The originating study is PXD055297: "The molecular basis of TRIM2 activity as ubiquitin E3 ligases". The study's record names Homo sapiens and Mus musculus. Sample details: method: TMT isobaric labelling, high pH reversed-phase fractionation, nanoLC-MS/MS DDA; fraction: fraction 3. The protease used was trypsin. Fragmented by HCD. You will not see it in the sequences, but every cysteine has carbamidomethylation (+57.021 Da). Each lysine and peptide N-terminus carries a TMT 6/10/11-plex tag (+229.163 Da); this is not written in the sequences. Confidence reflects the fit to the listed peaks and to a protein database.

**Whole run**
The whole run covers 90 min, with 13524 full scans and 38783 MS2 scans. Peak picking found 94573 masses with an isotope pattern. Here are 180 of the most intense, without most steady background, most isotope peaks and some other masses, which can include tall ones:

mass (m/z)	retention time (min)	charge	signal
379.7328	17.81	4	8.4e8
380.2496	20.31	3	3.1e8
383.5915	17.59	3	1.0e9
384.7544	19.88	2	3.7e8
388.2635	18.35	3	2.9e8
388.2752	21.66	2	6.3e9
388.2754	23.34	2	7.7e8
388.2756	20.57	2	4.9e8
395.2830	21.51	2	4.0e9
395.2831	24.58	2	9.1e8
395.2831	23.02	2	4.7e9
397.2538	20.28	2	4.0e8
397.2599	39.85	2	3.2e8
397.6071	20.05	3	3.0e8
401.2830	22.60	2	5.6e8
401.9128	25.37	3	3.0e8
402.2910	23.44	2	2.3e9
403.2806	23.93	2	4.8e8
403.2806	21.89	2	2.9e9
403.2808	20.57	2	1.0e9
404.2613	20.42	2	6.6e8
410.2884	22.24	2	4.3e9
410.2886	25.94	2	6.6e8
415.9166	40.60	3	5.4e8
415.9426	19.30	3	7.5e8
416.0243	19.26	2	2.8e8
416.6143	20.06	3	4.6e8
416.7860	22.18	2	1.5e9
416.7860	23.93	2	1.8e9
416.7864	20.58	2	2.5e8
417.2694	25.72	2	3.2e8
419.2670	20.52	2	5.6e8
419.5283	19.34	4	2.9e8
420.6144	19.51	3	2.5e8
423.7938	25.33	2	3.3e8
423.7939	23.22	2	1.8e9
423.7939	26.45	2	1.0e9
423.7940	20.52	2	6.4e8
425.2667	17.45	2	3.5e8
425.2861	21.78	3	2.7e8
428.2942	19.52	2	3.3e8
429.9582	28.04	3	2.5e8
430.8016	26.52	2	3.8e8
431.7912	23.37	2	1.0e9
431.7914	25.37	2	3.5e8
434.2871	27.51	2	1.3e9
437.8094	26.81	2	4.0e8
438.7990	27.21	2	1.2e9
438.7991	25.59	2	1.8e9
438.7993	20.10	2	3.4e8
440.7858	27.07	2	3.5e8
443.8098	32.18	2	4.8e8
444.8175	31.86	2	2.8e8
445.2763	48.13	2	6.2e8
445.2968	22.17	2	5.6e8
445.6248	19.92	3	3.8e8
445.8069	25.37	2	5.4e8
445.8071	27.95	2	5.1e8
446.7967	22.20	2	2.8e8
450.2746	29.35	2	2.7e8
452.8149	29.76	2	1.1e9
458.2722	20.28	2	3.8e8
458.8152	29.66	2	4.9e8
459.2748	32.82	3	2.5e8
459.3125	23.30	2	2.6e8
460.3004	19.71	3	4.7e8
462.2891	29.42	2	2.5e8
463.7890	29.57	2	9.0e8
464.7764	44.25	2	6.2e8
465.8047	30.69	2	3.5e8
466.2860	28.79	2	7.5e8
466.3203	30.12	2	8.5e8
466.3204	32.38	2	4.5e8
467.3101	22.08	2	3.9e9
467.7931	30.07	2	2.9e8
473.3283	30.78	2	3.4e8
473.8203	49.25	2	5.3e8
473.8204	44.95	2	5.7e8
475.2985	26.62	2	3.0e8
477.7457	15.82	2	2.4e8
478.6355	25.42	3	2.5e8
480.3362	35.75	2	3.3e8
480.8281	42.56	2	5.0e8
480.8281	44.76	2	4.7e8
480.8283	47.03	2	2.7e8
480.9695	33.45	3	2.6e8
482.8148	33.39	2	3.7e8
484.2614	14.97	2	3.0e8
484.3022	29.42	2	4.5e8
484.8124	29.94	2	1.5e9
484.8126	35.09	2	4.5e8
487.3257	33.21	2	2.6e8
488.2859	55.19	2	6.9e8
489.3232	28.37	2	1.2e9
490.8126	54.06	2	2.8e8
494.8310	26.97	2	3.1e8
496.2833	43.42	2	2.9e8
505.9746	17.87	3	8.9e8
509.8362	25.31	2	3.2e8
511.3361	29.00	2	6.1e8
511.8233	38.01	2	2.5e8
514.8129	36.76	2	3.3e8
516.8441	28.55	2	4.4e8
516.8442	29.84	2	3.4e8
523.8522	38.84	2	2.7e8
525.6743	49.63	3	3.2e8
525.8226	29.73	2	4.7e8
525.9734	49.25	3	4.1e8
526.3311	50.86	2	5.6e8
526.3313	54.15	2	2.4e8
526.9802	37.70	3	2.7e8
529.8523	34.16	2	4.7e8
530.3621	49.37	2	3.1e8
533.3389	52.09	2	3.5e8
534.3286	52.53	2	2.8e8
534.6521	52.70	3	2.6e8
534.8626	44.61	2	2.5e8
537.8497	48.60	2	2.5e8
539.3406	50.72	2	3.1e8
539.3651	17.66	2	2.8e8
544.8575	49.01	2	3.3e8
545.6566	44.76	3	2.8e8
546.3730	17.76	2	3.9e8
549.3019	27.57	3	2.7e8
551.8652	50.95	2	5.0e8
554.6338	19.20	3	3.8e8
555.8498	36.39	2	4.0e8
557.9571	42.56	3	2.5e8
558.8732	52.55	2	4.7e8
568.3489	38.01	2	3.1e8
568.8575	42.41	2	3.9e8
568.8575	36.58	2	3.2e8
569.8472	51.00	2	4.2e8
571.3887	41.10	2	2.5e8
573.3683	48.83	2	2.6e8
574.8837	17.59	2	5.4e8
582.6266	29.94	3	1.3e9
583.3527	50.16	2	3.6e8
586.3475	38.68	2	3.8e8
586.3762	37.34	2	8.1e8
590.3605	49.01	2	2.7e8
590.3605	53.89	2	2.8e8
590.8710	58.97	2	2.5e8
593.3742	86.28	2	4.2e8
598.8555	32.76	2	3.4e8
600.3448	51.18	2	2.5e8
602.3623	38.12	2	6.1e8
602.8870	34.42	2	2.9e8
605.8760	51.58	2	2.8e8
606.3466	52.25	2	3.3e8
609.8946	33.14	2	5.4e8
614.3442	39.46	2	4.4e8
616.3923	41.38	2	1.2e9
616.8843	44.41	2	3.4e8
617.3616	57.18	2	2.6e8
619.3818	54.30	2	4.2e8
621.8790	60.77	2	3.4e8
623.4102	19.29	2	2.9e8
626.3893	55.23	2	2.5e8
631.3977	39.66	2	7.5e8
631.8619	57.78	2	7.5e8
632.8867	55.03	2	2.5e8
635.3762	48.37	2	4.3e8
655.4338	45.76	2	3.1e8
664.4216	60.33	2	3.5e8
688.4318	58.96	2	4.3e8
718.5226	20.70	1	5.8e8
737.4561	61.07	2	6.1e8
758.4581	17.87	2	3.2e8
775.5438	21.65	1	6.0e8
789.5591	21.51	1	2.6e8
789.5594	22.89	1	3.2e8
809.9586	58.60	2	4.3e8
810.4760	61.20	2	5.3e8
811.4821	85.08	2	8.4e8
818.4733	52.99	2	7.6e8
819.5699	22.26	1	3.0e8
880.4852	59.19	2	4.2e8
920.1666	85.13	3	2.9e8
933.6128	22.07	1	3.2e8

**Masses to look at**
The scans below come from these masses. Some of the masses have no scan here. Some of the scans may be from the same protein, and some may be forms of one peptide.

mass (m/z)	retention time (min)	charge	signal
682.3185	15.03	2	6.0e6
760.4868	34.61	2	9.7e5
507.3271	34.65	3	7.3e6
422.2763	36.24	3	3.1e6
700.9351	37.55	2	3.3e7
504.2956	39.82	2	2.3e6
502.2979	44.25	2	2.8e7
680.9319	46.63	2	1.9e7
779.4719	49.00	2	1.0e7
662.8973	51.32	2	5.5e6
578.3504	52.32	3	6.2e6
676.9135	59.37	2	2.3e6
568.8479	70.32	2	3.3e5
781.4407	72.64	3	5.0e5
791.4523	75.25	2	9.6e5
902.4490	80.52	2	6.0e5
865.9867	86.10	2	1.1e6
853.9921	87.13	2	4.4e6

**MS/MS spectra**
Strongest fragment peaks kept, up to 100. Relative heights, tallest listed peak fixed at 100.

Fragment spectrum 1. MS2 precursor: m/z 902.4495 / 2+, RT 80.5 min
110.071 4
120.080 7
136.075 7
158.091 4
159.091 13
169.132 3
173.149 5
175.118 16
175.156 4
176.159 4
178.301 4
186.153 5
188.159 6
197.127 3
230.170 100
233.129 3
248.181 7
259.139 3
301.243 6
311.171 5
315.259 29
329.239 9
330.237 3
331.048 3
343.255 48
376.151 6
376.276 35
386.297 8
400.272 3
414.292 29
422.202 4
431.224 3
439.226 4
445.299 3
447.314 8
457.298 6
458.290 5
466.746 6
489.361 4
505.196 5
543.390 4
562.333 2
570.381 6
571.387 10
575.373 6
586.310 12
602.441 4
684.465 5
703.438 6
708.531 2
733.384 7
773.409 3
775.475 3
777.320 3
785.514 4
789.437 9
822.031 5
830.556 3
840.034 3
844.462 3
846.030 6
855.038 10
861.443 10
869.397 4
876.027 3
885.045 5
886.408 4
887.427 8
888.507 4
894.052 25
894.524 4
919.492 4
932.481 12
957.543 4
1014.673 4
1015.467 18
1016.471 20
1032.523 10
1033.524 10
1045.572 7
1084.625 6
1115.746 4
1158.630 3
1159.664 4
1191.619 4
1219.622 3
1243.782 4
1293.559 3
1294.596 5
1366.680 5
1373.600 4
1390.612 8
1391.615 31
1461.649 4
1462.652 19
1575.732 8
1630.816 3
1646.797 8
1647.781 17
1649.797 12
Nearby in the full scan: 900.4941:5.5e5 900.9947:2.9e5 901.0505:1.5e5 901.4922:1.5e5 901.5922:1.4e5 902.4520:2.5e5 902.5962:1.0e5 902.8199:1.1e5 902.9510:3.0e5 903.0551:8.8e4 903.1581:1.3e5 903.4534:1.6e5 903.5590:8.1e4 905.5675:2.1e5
Proposed peptide: LAPYDENWFYTR
Match confidence: 0.99
Not ruled out: none close
From: Small ribosomal subunit protein eS19 (Rps19, Q9CZX8)
Peak labels: [(175.118, "y1"), (1015.467, "y7"), (1293.559, "y9"), (1390.612, "y10"), (1461.649, "y11"), (343.255, "b1"), (414.292, "b2"), (789.437, "b5"), (1032.523, "b7"), (158.091, "y1-NH3"), (259.139, "y2-NH3"), (422.202, "y3-NH3"), (869.397, "y6-NH3"), (315.259, "a1"), (386.297, "a2"), (376.151, "int. PYD"), (505.196, "int. PYDE"), (120.080, "immonium F"), (136.075, "immonium Y"), (159.091, "immonium W"), (230.170, "intact tag"), (1016.471, "y7 isotope"), (1033.524, "b7 isotope")]

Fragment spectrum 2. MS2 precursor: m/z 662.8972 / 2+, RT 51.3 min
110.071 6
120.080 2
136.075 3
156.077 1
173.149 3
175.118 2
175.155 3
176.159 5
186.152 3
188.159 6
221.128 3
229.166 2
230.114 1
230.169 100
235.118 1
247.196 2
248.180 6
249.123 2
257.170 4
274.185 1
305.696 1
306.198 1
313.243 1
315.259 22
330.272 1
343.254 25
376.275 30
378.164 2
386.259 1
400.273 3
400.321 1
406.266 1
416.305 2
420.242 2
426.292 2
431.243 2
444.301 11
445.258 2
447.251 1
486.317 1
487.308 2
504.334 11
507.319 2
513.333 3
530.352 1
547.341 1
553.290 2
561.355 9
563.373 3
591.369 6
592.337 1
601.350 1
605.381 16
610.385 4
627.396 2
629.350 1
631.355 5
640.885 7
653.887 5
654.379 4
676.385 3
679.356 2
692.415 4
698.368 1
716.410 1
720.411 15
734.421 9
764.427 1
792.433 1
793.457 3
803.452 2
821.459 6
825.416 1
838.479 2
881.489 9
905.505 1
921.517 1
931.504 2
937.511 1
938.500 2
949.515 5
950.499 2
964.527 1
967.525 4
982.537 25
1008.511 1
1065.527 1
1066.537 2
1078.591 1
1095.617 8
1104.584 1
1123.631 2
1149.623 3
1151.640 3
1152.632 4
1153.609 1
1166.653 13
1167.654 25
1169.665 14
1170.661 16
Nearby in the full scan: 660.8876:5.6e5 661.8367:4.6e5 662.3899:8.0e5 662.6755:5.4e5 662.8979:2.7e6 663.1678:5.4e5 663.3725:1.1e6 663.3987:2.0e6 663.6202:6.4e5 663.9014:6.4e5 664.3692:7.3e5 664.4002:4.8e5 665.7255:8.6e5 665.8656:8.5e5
Proposed peptide: ITFETQK
Match confidence: 0.99
Not ruled out: none close
From: Cell cycle progression protein 1 (Ccpg1, Q640L3)
Peak labels: [(376.275, "y1"), (504.334, "y2"), (605.381, "y3"), (734.421, "y4"), (881.489, "y5"), (982.537, "y6"), (343.254, "b1"), (444.301, "b2"), (591.369, "b3"), (720.411, "b4"), (821.459, "b5"), (949.515, "b6"), (487.308, "y2-NH3"), (716.410, "y4-H2O"), (964.527, "y6-H2O"), (426.292, "b2-H2O"), (803.452, "b5-H2O"), (931.504, "b6-H2O"), (315.259, "a1"), (416.305, "a2"), (563.373, "a3"), (692.415, "a4"), (921.517, "a6"), (653.887, "precursor-H2O^2"), (654.379, "precursor-NH3^2"), (378.164, "int. TFE"), (120.080, "immonium F"), (230.169, "intact tag")]

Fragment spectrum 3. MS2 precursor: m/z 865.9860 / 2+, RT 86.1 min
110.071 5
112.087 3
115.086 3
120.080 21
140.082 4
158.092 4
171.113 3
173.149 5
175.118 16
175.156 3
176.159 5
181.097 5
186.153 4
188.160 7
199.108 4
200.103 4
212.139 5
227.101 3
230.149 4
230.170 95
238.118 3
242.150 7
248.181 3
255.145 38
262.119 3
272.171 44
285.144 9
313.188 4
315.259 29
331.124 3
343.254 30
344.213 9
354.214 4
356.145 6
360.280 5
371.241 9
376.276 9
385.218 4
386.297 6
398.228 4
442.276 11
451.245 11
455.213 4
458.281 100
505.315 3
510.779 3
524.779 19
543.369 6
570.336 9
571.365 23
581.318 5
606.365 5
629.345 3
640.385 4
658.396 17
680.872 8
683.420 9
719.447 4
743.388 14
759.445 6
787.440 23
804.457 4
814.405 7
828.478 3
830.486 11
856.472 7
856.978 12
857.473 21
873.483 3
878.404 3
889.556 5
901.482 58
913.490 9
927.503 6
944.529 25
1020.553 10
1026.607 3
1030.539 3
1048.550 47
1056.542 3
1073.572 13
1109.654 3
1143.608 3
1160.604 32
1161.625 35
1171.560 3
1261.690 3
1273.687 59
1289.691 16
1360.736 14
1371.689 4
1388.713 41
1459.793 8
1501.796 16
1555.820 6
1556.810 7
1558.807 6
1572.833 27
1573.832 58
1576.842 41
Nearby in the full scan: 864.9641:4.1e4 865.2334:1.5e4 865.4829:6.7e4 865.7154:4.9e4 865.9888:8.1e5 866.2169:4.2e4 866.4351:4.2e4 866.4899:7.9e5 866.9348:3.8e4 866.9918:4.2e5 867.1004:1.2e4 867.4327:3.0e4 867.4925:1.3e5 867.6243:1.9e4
Proposed peptide: LDLSENFLQAVPR
Match confidence: 0.99
Not ruled out: none close
From: Slit homolog 1 protein (Slit1, Q80TR4)
Peak labels: [(175.118, "y1"), (272.171, "y2"), (371.241, "y3"), (442.276, "y4"), (570.336, "y5"), (683.420, "y6"), (830.486, "y7"), (944.529, "y8"), (1073.572, "y9"), (1160.604, "y10"), (1273.687, "y11"), (1388.713, "y12"), (343.254, "b1"), (458.281, "b2"), (571.365, "b3"), (658.396, "b4"), (787.440, "b5"), (901.482, "b6"), (1048.550, "b7"), (1161.625, "b8"), (1289.691, "b9"), (1360.736, "b10"), (1459.793, "b11"), (158.092, "y1-NH3"), (255.145, "y2-NH3"), (354.214, "y3-NH3"), (927.503, "y8-NH3"), (1056.542, "y9-NH3"), (1371.689, "y12-NH3"), (640.385, "b4-H2O"), (1030.539, "b7-H2O"), (315.259, "a1"), (543.369, "a3"), (759.445, "a5"), (873.483, "a6"), (1020.553, "a7"), (1261.690, "a9"), (856.978, "precursor-H2O^2"), (857.473, "precursor-NH3^2"), (171.113, "int. AV"), (200.103, "int. QA"), (242.150, "int. LQ"), (262.119, "int. NF"), (313.188, "int. LQA"), (331.124, "int. SEN"), (112.087, "immonium R-NH3"), (120.080, "immonium F"), (230.170, "intact tag")]

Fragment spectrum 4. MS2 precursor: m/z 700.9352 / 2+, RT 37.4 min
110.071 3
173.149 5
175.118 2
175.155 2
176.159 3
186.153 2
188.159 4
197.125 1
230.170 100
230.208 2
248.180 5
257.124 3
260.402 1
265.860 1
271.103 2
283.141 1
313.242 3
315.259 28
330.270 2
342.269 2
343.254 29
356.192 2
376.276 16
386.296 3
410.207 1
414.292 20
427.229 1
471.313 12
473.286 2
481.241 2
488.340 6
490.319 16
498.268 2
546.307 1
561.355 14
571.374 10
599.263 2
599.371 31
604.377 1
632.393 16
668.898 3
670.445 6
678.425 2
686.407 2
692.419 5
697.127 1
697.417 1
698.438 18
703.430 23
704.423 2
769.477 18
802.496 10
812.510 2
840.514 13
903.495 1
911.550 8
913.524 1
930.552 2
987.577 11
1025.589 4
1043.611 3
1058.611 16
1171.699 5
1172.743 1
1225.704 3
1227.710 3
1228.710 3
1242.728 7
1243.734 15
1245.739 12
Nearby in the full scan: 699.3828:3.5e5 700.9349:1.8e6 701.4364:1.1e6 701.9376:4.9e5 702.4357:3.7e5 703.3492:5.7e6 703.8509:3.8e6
Proposed peptide: IAGQVAAANK
Match confidence: 0.99
Not ruled out: none close
From: Small ribosomal subunit protein eS19 (Rps19, Q9CZX8)
Peak labels: [(376.276, "y1"), (490.319, "y2"), (561.355, "y3"), (632.393, "y4"), (703.430, "y5"), (802.496, "y6"), (930.552, "y7"), (987.577, "y8"), (1058.611, "y9"), (343.254, "b1"), (414.292, "b2"), (471.313, "b3"), (599.371, "b4"), (698.438, "b5"), (769.477, "b6"), (840.514, "b7"), (911.550, "b8"), (1025.589, "b9"), (686.407, "y5-NH3"), (913.524, "y7-NH3"), (315.259, "a1"), (386.296, "a2"), (571.374, "a4"), (670.445, "a5"), (692.419, "precursor-NH3^2"), (257.124, "int. AGQ"), (356.192, "int. AGQV"), (230.170, "intact tag")]

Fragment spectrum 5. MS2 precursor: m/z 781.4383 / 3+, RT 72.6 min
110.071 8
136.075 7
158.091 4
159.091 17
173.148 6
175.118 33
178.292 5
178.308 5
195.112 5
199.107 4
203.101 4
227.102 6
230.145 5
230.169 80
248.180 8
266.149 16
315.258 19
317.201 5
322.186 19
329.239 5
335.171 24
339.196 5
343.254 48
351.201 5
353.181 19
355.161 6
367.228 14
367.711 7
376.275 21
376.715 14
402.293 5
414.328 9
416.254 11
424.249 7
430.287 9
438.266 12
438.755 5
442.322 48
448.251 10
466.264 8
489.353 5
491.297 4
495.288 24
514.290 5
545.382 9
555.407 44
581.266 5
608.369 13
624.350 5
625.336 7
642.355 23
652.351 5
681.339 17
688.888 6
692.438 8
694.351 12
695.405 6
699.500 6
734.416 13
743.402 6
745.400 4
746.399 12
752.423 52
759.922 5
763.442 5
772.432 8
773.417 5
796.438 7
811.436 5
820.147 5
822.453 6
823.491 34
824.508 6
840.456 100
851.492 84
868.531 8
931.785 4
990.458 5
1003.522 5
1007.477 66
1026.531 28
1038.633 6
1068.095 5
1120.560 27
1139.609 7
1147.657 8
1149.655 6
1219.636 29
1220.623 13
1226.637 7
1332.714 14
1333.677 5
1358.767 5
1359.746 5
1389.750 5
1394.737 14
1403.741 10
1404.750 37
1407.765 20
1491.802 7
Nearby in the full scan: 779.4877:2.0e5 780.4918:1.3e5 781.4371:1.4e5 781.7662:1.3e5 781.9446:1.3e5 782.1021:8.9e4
Proposed peptide: HGAISGVPPASLWPTPEQLR
Match confidence: 0.90
Not ruled out: none close
From: Large ribosomal subunit protein mL64 (Gadd45gip1, Q9CR59)
Peak labels: [(175.118, "y1"), (642.355, "y5"), (743.402, "y6"), (840.456, "y7"), (1026.531, "y8"), (1139.609, "y9"), (1226.637, "y10"), (1394.737, "y12"), (1491.802, "y13"), (746.399, "y13^2"), (367.228, "b1"), (424.249, "b2"), (495.288, "b3"), (608.369, "b4"), (695.405, "b5"), (752.423, "b6"), (376.715, "b6^2"), (851.492, "b7"), (158.091, "y1-NH3"), (624.350, "y5-H2O"), (625.336, "y5-NH3"), (822.453, "y7-H2O"), (339.196, "b5-H2O^2"), (734.416, "b6-H2O"), (367.711, "b6-H2O^2"), (514.290, "b9-H2O^2"), (823.491, "a7"), (266.149, "int. PPA"), (351.201, "int. GVPP"), (353.181, "int. PPAS"), (355.161, "int. PEQ"), (466.264, "int. PPASL"), (110.071, "immonium H"), (159.091, "immonium W"), (230.169, "intact tag")]

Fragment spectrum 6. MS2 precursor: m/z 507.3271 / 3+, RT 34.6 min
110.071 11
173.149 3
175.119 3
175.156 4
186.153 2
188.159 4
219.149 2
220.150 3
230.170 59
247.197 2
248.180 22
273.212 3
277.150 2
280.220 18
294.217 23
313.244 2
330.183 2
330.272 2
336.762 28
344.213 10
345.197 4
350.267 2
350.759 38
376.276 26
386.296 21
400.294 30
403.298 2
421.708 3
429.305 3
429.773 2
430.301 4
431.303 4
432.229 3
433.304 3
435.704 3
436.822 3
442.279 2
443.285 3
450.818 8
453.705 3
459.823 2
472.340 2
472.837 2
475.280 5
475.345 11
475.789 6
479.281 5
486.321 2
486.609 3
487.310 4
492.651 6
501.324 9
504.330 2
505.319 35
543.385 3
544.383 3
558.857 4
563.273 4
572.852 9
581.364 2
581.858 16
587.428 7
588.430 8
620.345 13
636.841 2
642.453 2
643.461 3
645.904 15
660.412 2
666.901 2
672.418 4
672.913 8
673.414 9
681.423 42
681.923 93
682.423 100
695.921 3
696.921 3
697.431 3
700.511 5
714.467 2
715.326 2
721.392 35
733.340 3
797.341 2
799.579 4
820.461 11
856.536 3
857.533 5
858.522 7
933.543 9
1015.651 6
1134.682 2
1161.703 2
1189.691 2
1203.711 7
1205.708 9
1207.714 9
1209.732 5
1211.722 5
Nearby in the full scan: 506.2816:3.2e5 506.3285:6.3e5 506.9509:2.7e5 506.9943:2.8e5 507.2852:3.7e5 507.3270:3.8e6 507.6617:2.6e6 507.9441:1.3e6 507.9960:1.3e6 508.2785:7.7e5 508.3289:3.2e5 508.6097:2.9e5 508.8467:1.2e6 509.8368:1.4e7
Proposed peptide: KLVTDEK
Match confidence: 0.99
Not ruled out: none close
From: Low molecular weight phosphotyrosine protein phosphatase (Acp1, Q9D358)
Peak labels: [(376.276, "y1"), (505.319, "y2"), (620.345, "y3"), (721.392, "y4"), (820.461, "y5"), (933.543, "y6"), (587.428, "b1"), (294.217, "b1^2"), (700.511, "b2"), (350.759, "b2^2"), (799.579, "b3"), (400.294, "b3^2"), (450.818, "b4^2"), (1015.651, "b5"), (572.852, "b6^2"), (487.310, "y2-H2O"), (501.324, "precursor-H2O^3"), (230.170, "intact tag")]

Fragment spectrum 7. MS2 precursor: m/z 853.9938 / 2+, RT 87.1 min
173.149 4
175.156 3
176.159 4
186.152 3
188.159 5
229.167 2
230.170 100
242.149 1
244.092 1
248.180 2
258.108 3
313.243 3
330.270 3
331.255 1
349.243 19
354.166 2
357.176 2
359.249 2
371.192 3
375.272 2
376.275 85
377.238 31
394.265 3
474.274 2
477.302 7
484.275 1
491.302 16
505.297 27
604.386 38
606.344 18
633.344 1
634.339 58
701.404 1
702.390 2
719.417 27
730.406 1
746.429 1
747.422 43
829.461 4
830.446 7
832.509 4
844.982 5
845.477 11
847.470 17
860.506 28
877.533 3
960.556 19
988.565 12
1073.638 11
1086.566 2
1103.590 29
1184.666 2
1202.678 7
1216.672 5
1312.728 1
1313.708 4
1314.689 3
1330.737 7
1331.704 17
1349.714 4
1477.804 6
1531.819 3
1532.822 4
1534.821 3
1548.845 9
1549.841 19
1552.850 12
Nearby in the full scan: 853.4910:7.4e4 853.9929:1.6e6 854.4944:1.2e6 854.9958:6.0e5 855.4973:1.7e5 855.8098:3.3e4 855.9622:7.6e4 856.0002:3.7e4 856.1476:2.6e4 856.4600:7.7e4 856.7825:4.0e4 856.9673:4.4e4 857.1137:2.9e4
Proposed peptide: FQELLQDLDK
Match confidence: 0.99
Not ruled out: none close
From: Large ribosomal subunit protein mL64 (Gadd45gip1, Q9CR59)
Peak labels: [(376.275, "y1"), (491.302, "y2"), (604.386, "y3"), (719.417, "y4"), (847.470, "y5"), (960.556, "y6"), (1073.638, "y7"), (1202.678, "y8"), (1330.737, "y9"), (377.238, "b1"), (505.297, "b2"), (634.339, "b3"), (747.422, "b4"), (860.506, "b5"), (988.565, "b6"), (1103.590, "b7"), (1216.672, "b8"), (1331.704, "b9"), (359.249, "y1-NH3"), (474.274, "y2-NH3"), (701.404, "y4-H2O"), (702.390, "y4-NH3"), (829.461, "y5-H2O"), (830.446, "y5-NH3"), (1184.666, "y8-H2O"), (1312.728, "y9-H2O"), (1086.566, "b7-NH3"), (349.243, "a1"), (477.302, "a2"), (606.344, "a3"), (832.509, "a5"), (844.982, "precursor-H2O^2"), (845.477, "precursor-NH3^2"), (242.149, "int. LQ"), (244.092, "int. QD"), (258.108, "int. QE"), (357.176, "int. LQD"), (371.192, "int. QEL"), (484.275, "int. QELL"), (230.170, "intact tag")]

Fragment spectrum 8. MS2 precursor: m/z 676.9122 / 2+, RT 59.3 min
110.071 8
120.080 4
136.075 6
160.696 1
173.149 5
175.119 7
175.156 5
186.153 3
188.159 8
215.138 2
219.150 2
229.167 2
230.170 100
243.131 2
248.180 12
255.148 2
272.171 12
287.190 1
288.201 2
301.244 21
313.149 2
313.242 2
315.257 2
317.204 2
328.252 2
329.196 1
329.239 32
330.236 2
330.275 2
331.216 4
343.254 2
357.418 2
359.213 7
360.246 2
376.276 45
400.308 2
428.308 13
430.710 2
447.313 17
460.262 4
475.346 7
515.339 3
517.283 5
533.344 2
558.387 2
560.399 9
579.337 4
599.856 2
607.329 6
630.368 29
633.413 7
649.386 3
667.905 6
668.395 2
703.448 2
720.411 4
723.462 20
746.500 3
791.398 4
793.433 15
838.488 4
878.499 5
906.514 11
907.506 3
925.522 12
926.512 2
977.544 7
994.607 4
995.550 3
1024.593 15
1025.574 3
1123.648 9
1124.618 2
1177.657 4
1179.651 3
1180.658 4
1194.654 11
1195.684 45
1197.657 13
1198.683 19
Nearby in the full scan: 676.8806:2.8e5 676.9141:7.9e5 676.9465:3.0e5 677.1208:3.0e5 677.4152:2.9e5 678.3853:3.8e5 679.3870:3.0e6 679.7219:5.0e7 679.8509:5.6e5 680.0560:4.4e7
Proposed peptide: ETFLGTVK
Match confidence: 0.98
Not ruled out: none close
From: Cell cycle progression protein 1 (Ccpg1, Q640L3)
Peak labels: [(376.276, "y1"), (475.346, "y2"), (633.413, "y4"), (746.500, "y5"), (994.607, "y7"), (359.213, "b1"), (460.262, "b2"), (607.329, "b3"), (720.411, "b4"), (977.544, "b7"), (558.387, "y3-H2O"), (331.216, "a1"), (579.337, "a3"), (667.905, "precursor-H2O^2"), (668.395, "precursor-NH3^2"), (120.080, "immonium F"), (230.170, "intact tag")]

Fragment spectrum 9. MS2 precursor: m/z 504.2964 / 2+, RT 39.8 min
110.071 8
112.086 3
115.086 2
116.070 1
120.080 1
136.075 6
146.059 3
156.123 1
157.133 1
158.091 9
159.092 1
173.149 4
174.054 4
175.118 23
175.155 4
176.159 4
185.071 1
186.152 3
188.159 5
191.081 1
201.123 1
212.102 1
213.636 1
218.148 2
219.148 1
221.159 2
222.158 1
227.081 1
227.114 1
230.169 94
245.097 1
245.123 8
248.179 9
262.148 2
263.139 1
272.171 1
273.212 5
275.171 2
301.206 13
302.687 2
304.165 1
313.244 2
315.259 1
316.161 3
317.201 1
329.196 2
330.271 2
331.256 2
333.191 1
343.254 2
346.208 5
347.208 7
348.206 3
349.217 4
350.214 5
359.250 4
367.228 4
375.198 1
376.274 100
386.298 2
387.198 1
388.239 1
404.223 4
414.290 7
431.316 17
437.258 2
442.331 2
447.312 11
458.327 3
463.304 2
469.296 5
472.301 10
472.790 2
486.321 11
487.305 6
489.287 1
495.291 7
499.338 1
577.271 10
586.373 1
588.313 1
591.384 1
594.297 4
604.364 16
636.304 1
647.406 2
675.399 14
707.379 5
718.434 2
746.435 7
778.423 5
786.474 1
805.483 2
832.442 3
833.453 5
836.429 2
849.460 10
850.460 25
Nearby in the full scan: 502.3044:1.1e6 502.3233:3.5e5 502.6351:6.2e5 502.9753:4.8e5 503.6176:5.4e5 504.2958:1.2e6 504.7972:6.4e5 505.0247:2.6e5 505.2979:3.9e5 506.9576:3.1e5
Proposed peptide: ALW(kyn)AASR
Match confidence: 0.90
Not ruled out: none close
From: Importin-9 (Ipo9, Q91YE6)
Peak labels: [(175.118, "y1"), (262.148, "y2"), (404.223, "y4"), (594.297, "y5"), (707.379, "y6"), (301.206, "b1"), (414.290, "b2"), (604.364, "b3"), (675.399, "b4"), (746.435, "b5"), (158.091, "y1-NH3"), (245.123, "y2-NH3"), (316.161, "y3-NH3"), (387.198, "y4-NH3"), (577.271, "y5-NH3"), (273.212, "a1"), (386.298, "a2"), (647.406, "a4"), (495.291, "precursor-H2O^2"), (375.198, "int. LW(kyn)A"), (112.086, "immonium R-NH3"), (159.092, "immonium W"), (230.169, "intact tag")]

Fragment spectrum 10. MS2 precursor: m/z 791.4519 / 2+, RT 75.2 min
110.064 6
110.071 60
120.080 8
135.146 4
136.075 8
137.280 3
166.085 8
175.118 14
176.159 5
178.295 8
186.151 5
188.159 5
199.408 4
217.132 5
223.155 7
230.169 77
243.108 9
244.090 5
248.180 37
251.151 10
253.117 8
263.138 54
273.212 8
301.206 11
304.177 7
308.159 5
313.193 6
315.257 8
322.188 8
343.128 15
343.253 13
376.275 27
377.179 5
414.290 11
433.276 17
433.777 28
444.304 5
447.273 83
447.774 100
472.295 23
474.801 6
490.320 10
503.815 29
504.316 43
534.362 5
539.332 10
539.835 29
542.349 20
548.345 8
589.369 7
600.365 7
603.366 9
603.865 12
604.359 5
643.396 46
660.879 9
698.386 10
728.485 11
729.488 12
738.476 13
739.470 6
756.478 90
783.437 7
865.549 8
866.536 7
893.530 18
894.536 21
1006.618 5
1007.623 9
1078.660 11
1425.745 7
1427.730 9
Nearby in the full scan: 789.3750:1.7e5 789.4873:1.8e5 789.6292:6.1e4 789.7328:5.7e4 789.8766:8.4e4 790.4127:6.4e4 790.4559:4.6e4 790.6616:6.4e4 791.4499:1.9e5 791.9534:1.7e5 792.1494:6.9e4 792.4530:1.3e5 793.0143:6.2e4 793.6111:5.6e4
Proposed peptide: AIQTLHLAQNPF
Match confidence: 0.99
Not ruled out: none close
From: Slit homolog 1 protein (Slit1, Q80TR4)
Peak labels: [(166.085, "y1"), (263.138, "y2"), (377.179, "y3"), (301.206, "b1"), (414.290, "b2"), (542.349, "b3"), (643.396, "b4"), (756.478, "b5"), (893.530, "b6"), (447.273, "b6^2"), (1006.618, "b7"), (503.815, "b7^2"), (539.332, "b8^2"), (603.366, "b9^2"), (738.476, "b5-H2O"), (273.212, "a1"), (728.485, "a5"), (223.155, "int. LH-CO"), (243.108, "int. QN"), (251.151, "int. LH"), (322.188, "int. HLA"), (110.071, "immonium H"), (120.080, "immonium F"), (230.169, "intact tag"), (603.865, "b9^2 isotope")]

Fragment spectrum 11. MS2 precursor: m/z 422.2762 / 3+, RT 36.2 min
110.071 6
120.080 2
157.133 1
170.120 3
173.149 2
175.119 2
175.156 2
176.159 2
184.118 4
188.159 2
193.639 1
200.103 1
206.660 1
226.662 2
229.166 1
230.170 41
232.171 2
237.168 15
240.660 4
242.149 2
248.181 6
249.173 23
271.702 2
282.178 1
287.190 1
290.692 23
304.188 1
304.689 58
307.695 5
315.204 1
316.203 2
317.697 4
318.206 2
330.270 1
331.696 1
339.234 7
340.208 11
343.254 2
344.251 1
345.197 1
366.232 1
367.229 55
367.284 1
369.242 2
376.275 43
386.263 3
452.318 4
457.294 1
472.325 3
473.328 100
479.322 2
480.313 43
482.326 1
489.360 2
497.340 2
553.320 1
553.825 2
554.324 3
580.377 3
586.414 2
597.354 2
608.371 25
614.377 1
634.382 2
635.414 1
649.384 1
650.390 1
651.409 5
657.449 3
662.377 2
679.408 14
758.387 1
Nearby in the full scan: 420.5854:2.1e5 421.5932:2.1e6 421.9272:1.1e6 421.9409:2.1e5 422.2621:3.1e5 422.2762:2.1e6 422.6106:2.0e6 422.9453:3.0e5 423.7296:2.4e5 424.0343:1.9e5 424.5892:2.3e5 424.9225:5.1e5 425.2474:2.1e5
Proposed peptide: HLQALPK
Match confidence: 0.98
Not ruled out: none close
From: Slit homolog 1 protein (Slit1, Q80TR4)
Peak labels: [(376.275, "y1"), (473.328, "y2"), (237.168, "y2^2"), (586.414, "y3"), (657.449, "y4"), (367.229, "b1"), (184.118, "b1^2"), (480.313, "b2"), (240.660, "b2^2"), (608.371, "b3"), (304.689, "b3^2"), (679.408, "b4"), (340.208, "b4^2"), (662.377, "b4-NH3"), (331.696, "b4-NH3^2"), (339.234, "a1"), (452.318, "a2"), (580.377, "a3"), (651.409, "a4"), (200.103, "int. QA"), (242.149, "int. LQ"), (110.071, "immonium H"), (230.170, "intact tag")]

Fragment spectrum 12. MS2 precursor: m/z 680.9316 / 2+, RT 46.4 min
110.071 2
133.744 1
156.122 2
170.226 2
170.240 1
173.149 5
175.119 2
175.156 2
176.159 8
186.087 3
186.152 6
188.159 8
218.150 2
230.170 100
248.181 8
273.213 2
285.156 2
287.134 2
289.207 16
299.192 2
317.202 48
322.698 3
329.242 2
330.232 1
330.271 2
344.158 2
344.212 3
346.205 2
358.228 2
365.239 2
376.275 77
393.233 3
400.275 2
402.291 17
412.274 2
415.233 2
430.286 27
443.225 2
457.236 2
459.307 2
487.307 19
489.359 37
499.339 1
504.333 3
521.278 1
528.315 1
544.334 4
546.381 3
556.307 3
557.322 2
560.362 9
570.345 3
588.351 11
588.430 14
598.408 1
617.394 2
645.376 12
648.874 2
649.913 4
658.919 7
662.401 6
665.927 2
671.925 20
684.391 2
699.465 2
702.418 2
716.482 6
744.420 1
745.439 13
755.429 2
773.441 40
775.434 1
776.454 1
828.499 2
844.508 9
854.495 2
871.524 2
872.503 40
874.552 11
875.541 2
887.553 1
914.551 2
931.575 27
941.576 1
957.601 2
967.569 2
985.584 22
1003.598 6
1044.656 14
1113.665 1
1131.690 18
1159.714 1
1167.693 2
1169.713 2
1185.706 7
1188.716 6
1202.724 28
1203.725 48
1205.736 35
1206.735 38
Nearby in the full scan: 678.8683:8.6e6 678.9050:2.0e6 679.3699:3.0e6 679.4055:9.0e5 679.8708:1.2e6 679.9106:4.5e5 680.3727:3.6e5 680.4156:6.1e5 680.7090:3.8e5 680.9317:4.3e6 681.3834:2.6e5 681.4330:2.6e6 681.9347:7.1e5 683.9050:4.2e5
Proposed peptide: SLGTGQVIK
Match confidence: 0.99
Not ruled out: none close
From: Peptidyl-prolyl cis-trans isomerase FKBP2 (Fkbp2, P45878)
Peak labels: [(376.275, "y1"), (489.359, "y2"), (588.430, "y3"), (716.482, "y4"), (874.552, "y6"), (931.575, "y7"), (1044.656, "y8"), (317.202, "b1"), (430.286, "b2"), (487.307, "b3"), (588.351, "b4"), (645.376, "b5"), (773.441, "b6"), (872.503, "b7"), (985.584, "b8"), (699.465, "y4-NH3"), (914.551, "y7-NH3"), (412.274, "b2-H2O"), (570.345, "b4-H2O"), (755.429, "b6-H2O"), (854.495, "b7-H2O"), (967.569, "b8-H2O"), (289.207, "a1"), (402.291, "a2"), (459.307, "a3"), (560.362, "a4"), (745.439, "a6"), (844.508, "a7"), (671.925, "precursor-H2O^2"), (186.087, "int. GQ"), (285.156, "int. GQV"), (287.134, "int. TGQ"), (344.158, "int. GTGQ"), (230.170, "intact tag")]

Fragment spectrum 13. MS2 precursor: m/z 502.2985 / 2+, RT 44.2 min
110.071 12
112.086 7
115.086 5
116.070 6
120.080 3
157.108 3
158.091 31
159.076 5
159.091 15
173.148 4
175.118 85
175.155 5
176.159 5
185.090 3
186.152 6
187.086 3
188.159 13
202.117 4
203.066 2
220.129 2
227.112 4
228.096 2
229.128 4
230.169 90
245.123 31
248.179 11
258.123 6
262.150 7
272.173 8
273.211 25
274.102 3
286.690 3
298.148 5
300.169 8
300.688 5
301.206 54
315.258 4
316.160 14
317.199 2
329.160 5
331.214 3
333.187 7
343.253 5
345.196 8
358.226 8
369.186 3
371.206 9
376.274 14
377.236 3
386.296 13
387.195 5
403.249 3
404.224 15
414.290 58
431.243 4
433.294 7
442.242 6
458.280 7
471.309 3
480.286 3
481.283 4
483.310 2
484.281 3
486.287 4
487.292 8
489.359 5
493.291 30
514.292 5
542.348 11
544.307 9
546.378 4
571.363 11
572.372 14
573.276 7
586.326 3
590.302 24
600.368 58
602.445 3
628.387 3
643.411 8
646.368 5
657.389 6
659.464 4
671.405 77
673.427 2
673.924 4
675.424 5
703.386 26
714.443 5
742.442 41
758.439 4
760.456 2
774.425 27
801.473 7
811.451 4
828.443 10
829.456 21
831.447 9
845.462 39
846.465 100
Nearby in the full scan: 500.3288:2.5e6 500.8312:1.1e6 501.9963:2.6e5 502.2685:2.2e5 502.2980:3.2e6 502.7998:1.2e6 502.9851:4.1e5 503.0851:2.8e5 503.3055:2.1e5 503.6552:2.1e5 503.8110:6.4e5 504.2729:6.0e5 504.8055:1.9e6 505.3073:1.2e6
Relative to scan 9, the neutral mass is about 4.00 Da lighter. The peaks in common include scan 9's b1, b2, y1, y2 and y4. Shifted by that mass: scan 9's b3 to 600.368, b4 to 671.405, b5 to 742.442, y5 to 590.302, y6 to 703.386.
Proposed peptide: ALWAASR
Match confidence: 0.85
Not ruled out: none close
From: Importin-9 (Ipo9, Q91YE6)
Peak labels: [(175.118, "y1"), (262.150, "y2"), (333.187, "y3"), (404.224, "y4"), (590.302, "y5"), (703.386, "y6"), (301.206, "b1"), (414.290, "b2"), (600.368, "b3"), (671.405, "b4"), (742.442, "b5"), (157.108, "y1-H2O"), (158.091, "y1-NH3"), (245.123, "y2-NH3"), (316.160, "y3-NH3"), (387.195, "y4-NH3"), (573.276, "y5-NH3"), (273.211, "a1"), (386.296, "a2"), (572.372, "a3"), (643.411, "a4"), (714.443, "a5"), (493.291, "precursor-H2O^2"), (159.076, "int. AS"), (258.123, "int. WA"), (272.173, "int. LW-CO"), (300.169, "int. LW"), (329.160, "int. WAA"), (371.206, "int. LWA"), (442.242, "int. LWAA"), (112.086, "immonium R-NH3"), (159.091, "immonium W"), (230.169, "intact tag")]

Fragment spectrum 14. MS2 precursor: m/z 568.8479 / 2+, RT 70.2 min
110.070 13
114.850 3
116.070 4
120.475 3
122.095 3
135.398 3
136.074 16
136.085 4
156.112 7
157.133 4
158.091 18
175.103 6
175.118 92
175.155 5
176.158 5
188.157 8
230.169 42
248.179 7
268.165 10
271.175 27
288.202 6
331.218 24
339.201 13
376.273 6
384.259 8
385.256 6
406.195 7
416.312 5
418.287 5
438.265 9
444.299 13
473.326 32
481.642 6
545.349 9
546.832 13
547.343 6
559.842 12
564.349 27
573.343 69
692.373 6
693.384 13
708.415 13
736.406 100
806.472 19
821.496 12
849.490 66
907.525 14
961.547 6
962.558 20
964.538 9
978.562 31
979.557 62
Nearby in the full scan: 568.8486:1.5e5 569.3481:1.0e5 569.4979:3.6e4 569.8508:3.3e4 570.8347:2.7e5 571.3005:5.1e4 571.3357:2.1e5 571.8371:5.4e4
Proposed peptide: TLEYLLR
Match confidence: 0.85
Not ruled out: TLEYLIR - 0.15
The sequence fits with Ile and with Leu.
From: Rho GTPase-activating protein 33 (Arhgap33, Q80YF9) (or a close relative)
Peak labels, assuming the first: [(175.118, "y1"), (288.202, "y2"), (564.349, "y4"), (693.384, "y5"), (806.472, "y6"), (331.218, "b1"), (444.299, "b2"), (573.343, "b3"), (736.406, "b4"), (849.490, "b5"), (158.091, "y1-NH3"), (271.175, "y2-NH3"), (384.259, "y3-NH3"), (416.312, "a2"), (545.349, "a3"), (708.415, "a4"), (821.496, "a5"), (559.842, "precursor-H2O^2"), (406.195, "int. LEY"), (136.074, "immonium Y"), (230.169, "intact tag")]

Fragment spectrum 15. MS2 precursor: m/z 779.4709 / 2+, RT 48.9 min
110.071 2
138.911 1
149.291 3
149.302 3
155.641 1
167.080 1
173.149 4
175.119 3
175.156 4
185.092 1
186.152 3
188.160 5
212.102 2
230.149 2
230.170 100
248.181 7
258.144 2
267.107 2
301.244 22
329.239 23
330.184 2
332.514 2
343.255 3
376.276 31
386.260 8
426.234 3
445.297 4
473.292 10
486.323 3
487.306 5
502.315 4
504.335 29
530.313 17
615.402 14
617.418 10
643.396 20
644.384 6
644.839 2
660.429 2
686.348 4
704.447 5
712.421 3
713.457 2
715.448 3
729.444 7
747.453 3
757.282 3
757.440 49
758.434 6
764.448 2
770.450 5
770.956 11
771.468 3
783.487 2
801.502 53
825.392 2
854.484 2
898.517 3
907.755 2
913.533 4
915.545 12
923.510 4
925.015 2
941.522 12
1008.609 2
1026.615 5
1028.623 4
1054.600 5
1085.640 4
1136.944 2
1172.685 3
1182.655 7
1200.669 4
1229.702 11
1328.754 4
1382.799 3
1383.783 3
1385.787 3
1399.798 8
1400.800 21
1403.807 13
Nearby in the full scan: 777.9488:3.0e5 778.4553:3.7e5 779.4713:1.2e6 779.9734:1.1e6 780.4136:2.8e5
Proposed peptide: VGSGLNPSIQK
Match confidence: 0.99
Not ruled out: none close
From: Isoform 2 of Serine/threonine-protein phosphatase PP1-gamma catalytic subunit (Ppp1cc, P63087-2) (or a close relative)
Peak labels: [(376.276, "y1"), (504.335, "y2"), (617.418, "y3"), (704.447, "y4"), (801.502, "y5"), (915.545, "y6"), (1028.623, "y7"), (1085.640, "y8"), (1172.685, "y9"), (1229.702, "y10"), (329.239, "b1"), (386.260, "b2"), (473.292, "b3"), (530.313, "b4"), (643.396, "b5"), (757.440, "b6"), (854.484, "b7"), (941.522, "b8"), (1054.600, "b9"), (1182.655, "b10"), (486.323, "y2-H2O"), (487.306, "y2-NH3"), (783.487, "y5-H2O"), (898.517, "y6-NH3"), (923.510, "b8-H2O"), (301.244, "a1"), (445.297, "a3"), (502.315, "a4"), (615.402, "a5"), (729.444, "a6"), (913.533, "a8"), (1026.615, "a9"), (770.956, "precursor-NH3^2"), (167.080, "int. PS-H2O"), (185.092, "int. PS"), (212.102, "int. NP"), (258.144, "int. SGL"), (426.234, "int. PSIQ"), (230.170, "intact tag")]

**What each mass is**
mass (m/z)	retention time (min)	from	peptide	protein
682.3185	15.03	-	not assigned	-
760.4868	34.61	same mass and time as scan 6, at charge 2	KLVTDEK	Acp1
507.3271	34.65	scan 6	KLVTDEK	Acp1
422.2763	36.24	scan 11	HLQALPK	Slit1
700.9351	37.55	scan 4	IAGQVAAANK	Rps19
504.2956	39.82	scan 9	ALW(kyn)AASR	Ipo9
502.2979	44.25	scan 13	ALWAASR	Ipo9
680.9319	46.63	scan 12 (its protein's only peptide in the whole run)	SLGTGQVIK	Fkbp2 (rests on one peptide)
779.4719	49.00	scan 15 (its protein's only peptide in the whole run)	VGSGLNPSIQK	Ppp1cc (or a close relative) (rests on one peptide)
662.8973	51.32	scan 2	ITFETQK	Ccpg1
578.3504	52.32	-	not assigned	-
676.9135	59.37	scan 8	ETFLGTVK	Ccpg1
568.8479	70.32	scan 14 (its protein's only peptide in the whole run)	TLEYLLR	Arhgap33 (or a close relative) (rests on one peptide)
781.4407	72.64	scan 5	HGAISGVPPASLWPTPEQLR	Gadd45gip1
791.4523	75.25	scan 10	AIQTLHLAQNPF	Slit1
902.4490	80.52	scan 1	LAPYDENWFYTR	Rps19
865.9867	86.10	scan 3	LDLSENFLQAVPR	Slit1
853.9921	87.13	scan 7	FQELLQDLDK	Gadd45gip1

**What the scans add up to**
- Scans 1 and 4: 2 peptides of Small ribosomal subunit protein eS19 (Rps19, Q9CZX8). These scans cover residues 45-56 and 134-143 of its 145 residues.
- Scans 2 and 8: 2 peptides of Cell cycle progression protein 1 (Ccpg1, Q640L3). These scans cover residues 293-299 and 482-489 of its 753 residues.
- Scans 3, 10 and 11: 3 peptides of Slit homolog 1 protein (Slit1, Q80TR4). These scans cover residues 138-150, 430-441 and 751-757 of its 1531 residues.
- Scans 5 and 7: 2 peptides of Large ribosomal subunit protein mL64 (Gadd45gip1, Q9CR59). These scans cover residues 64-83 and 175-184 of its 222 residues.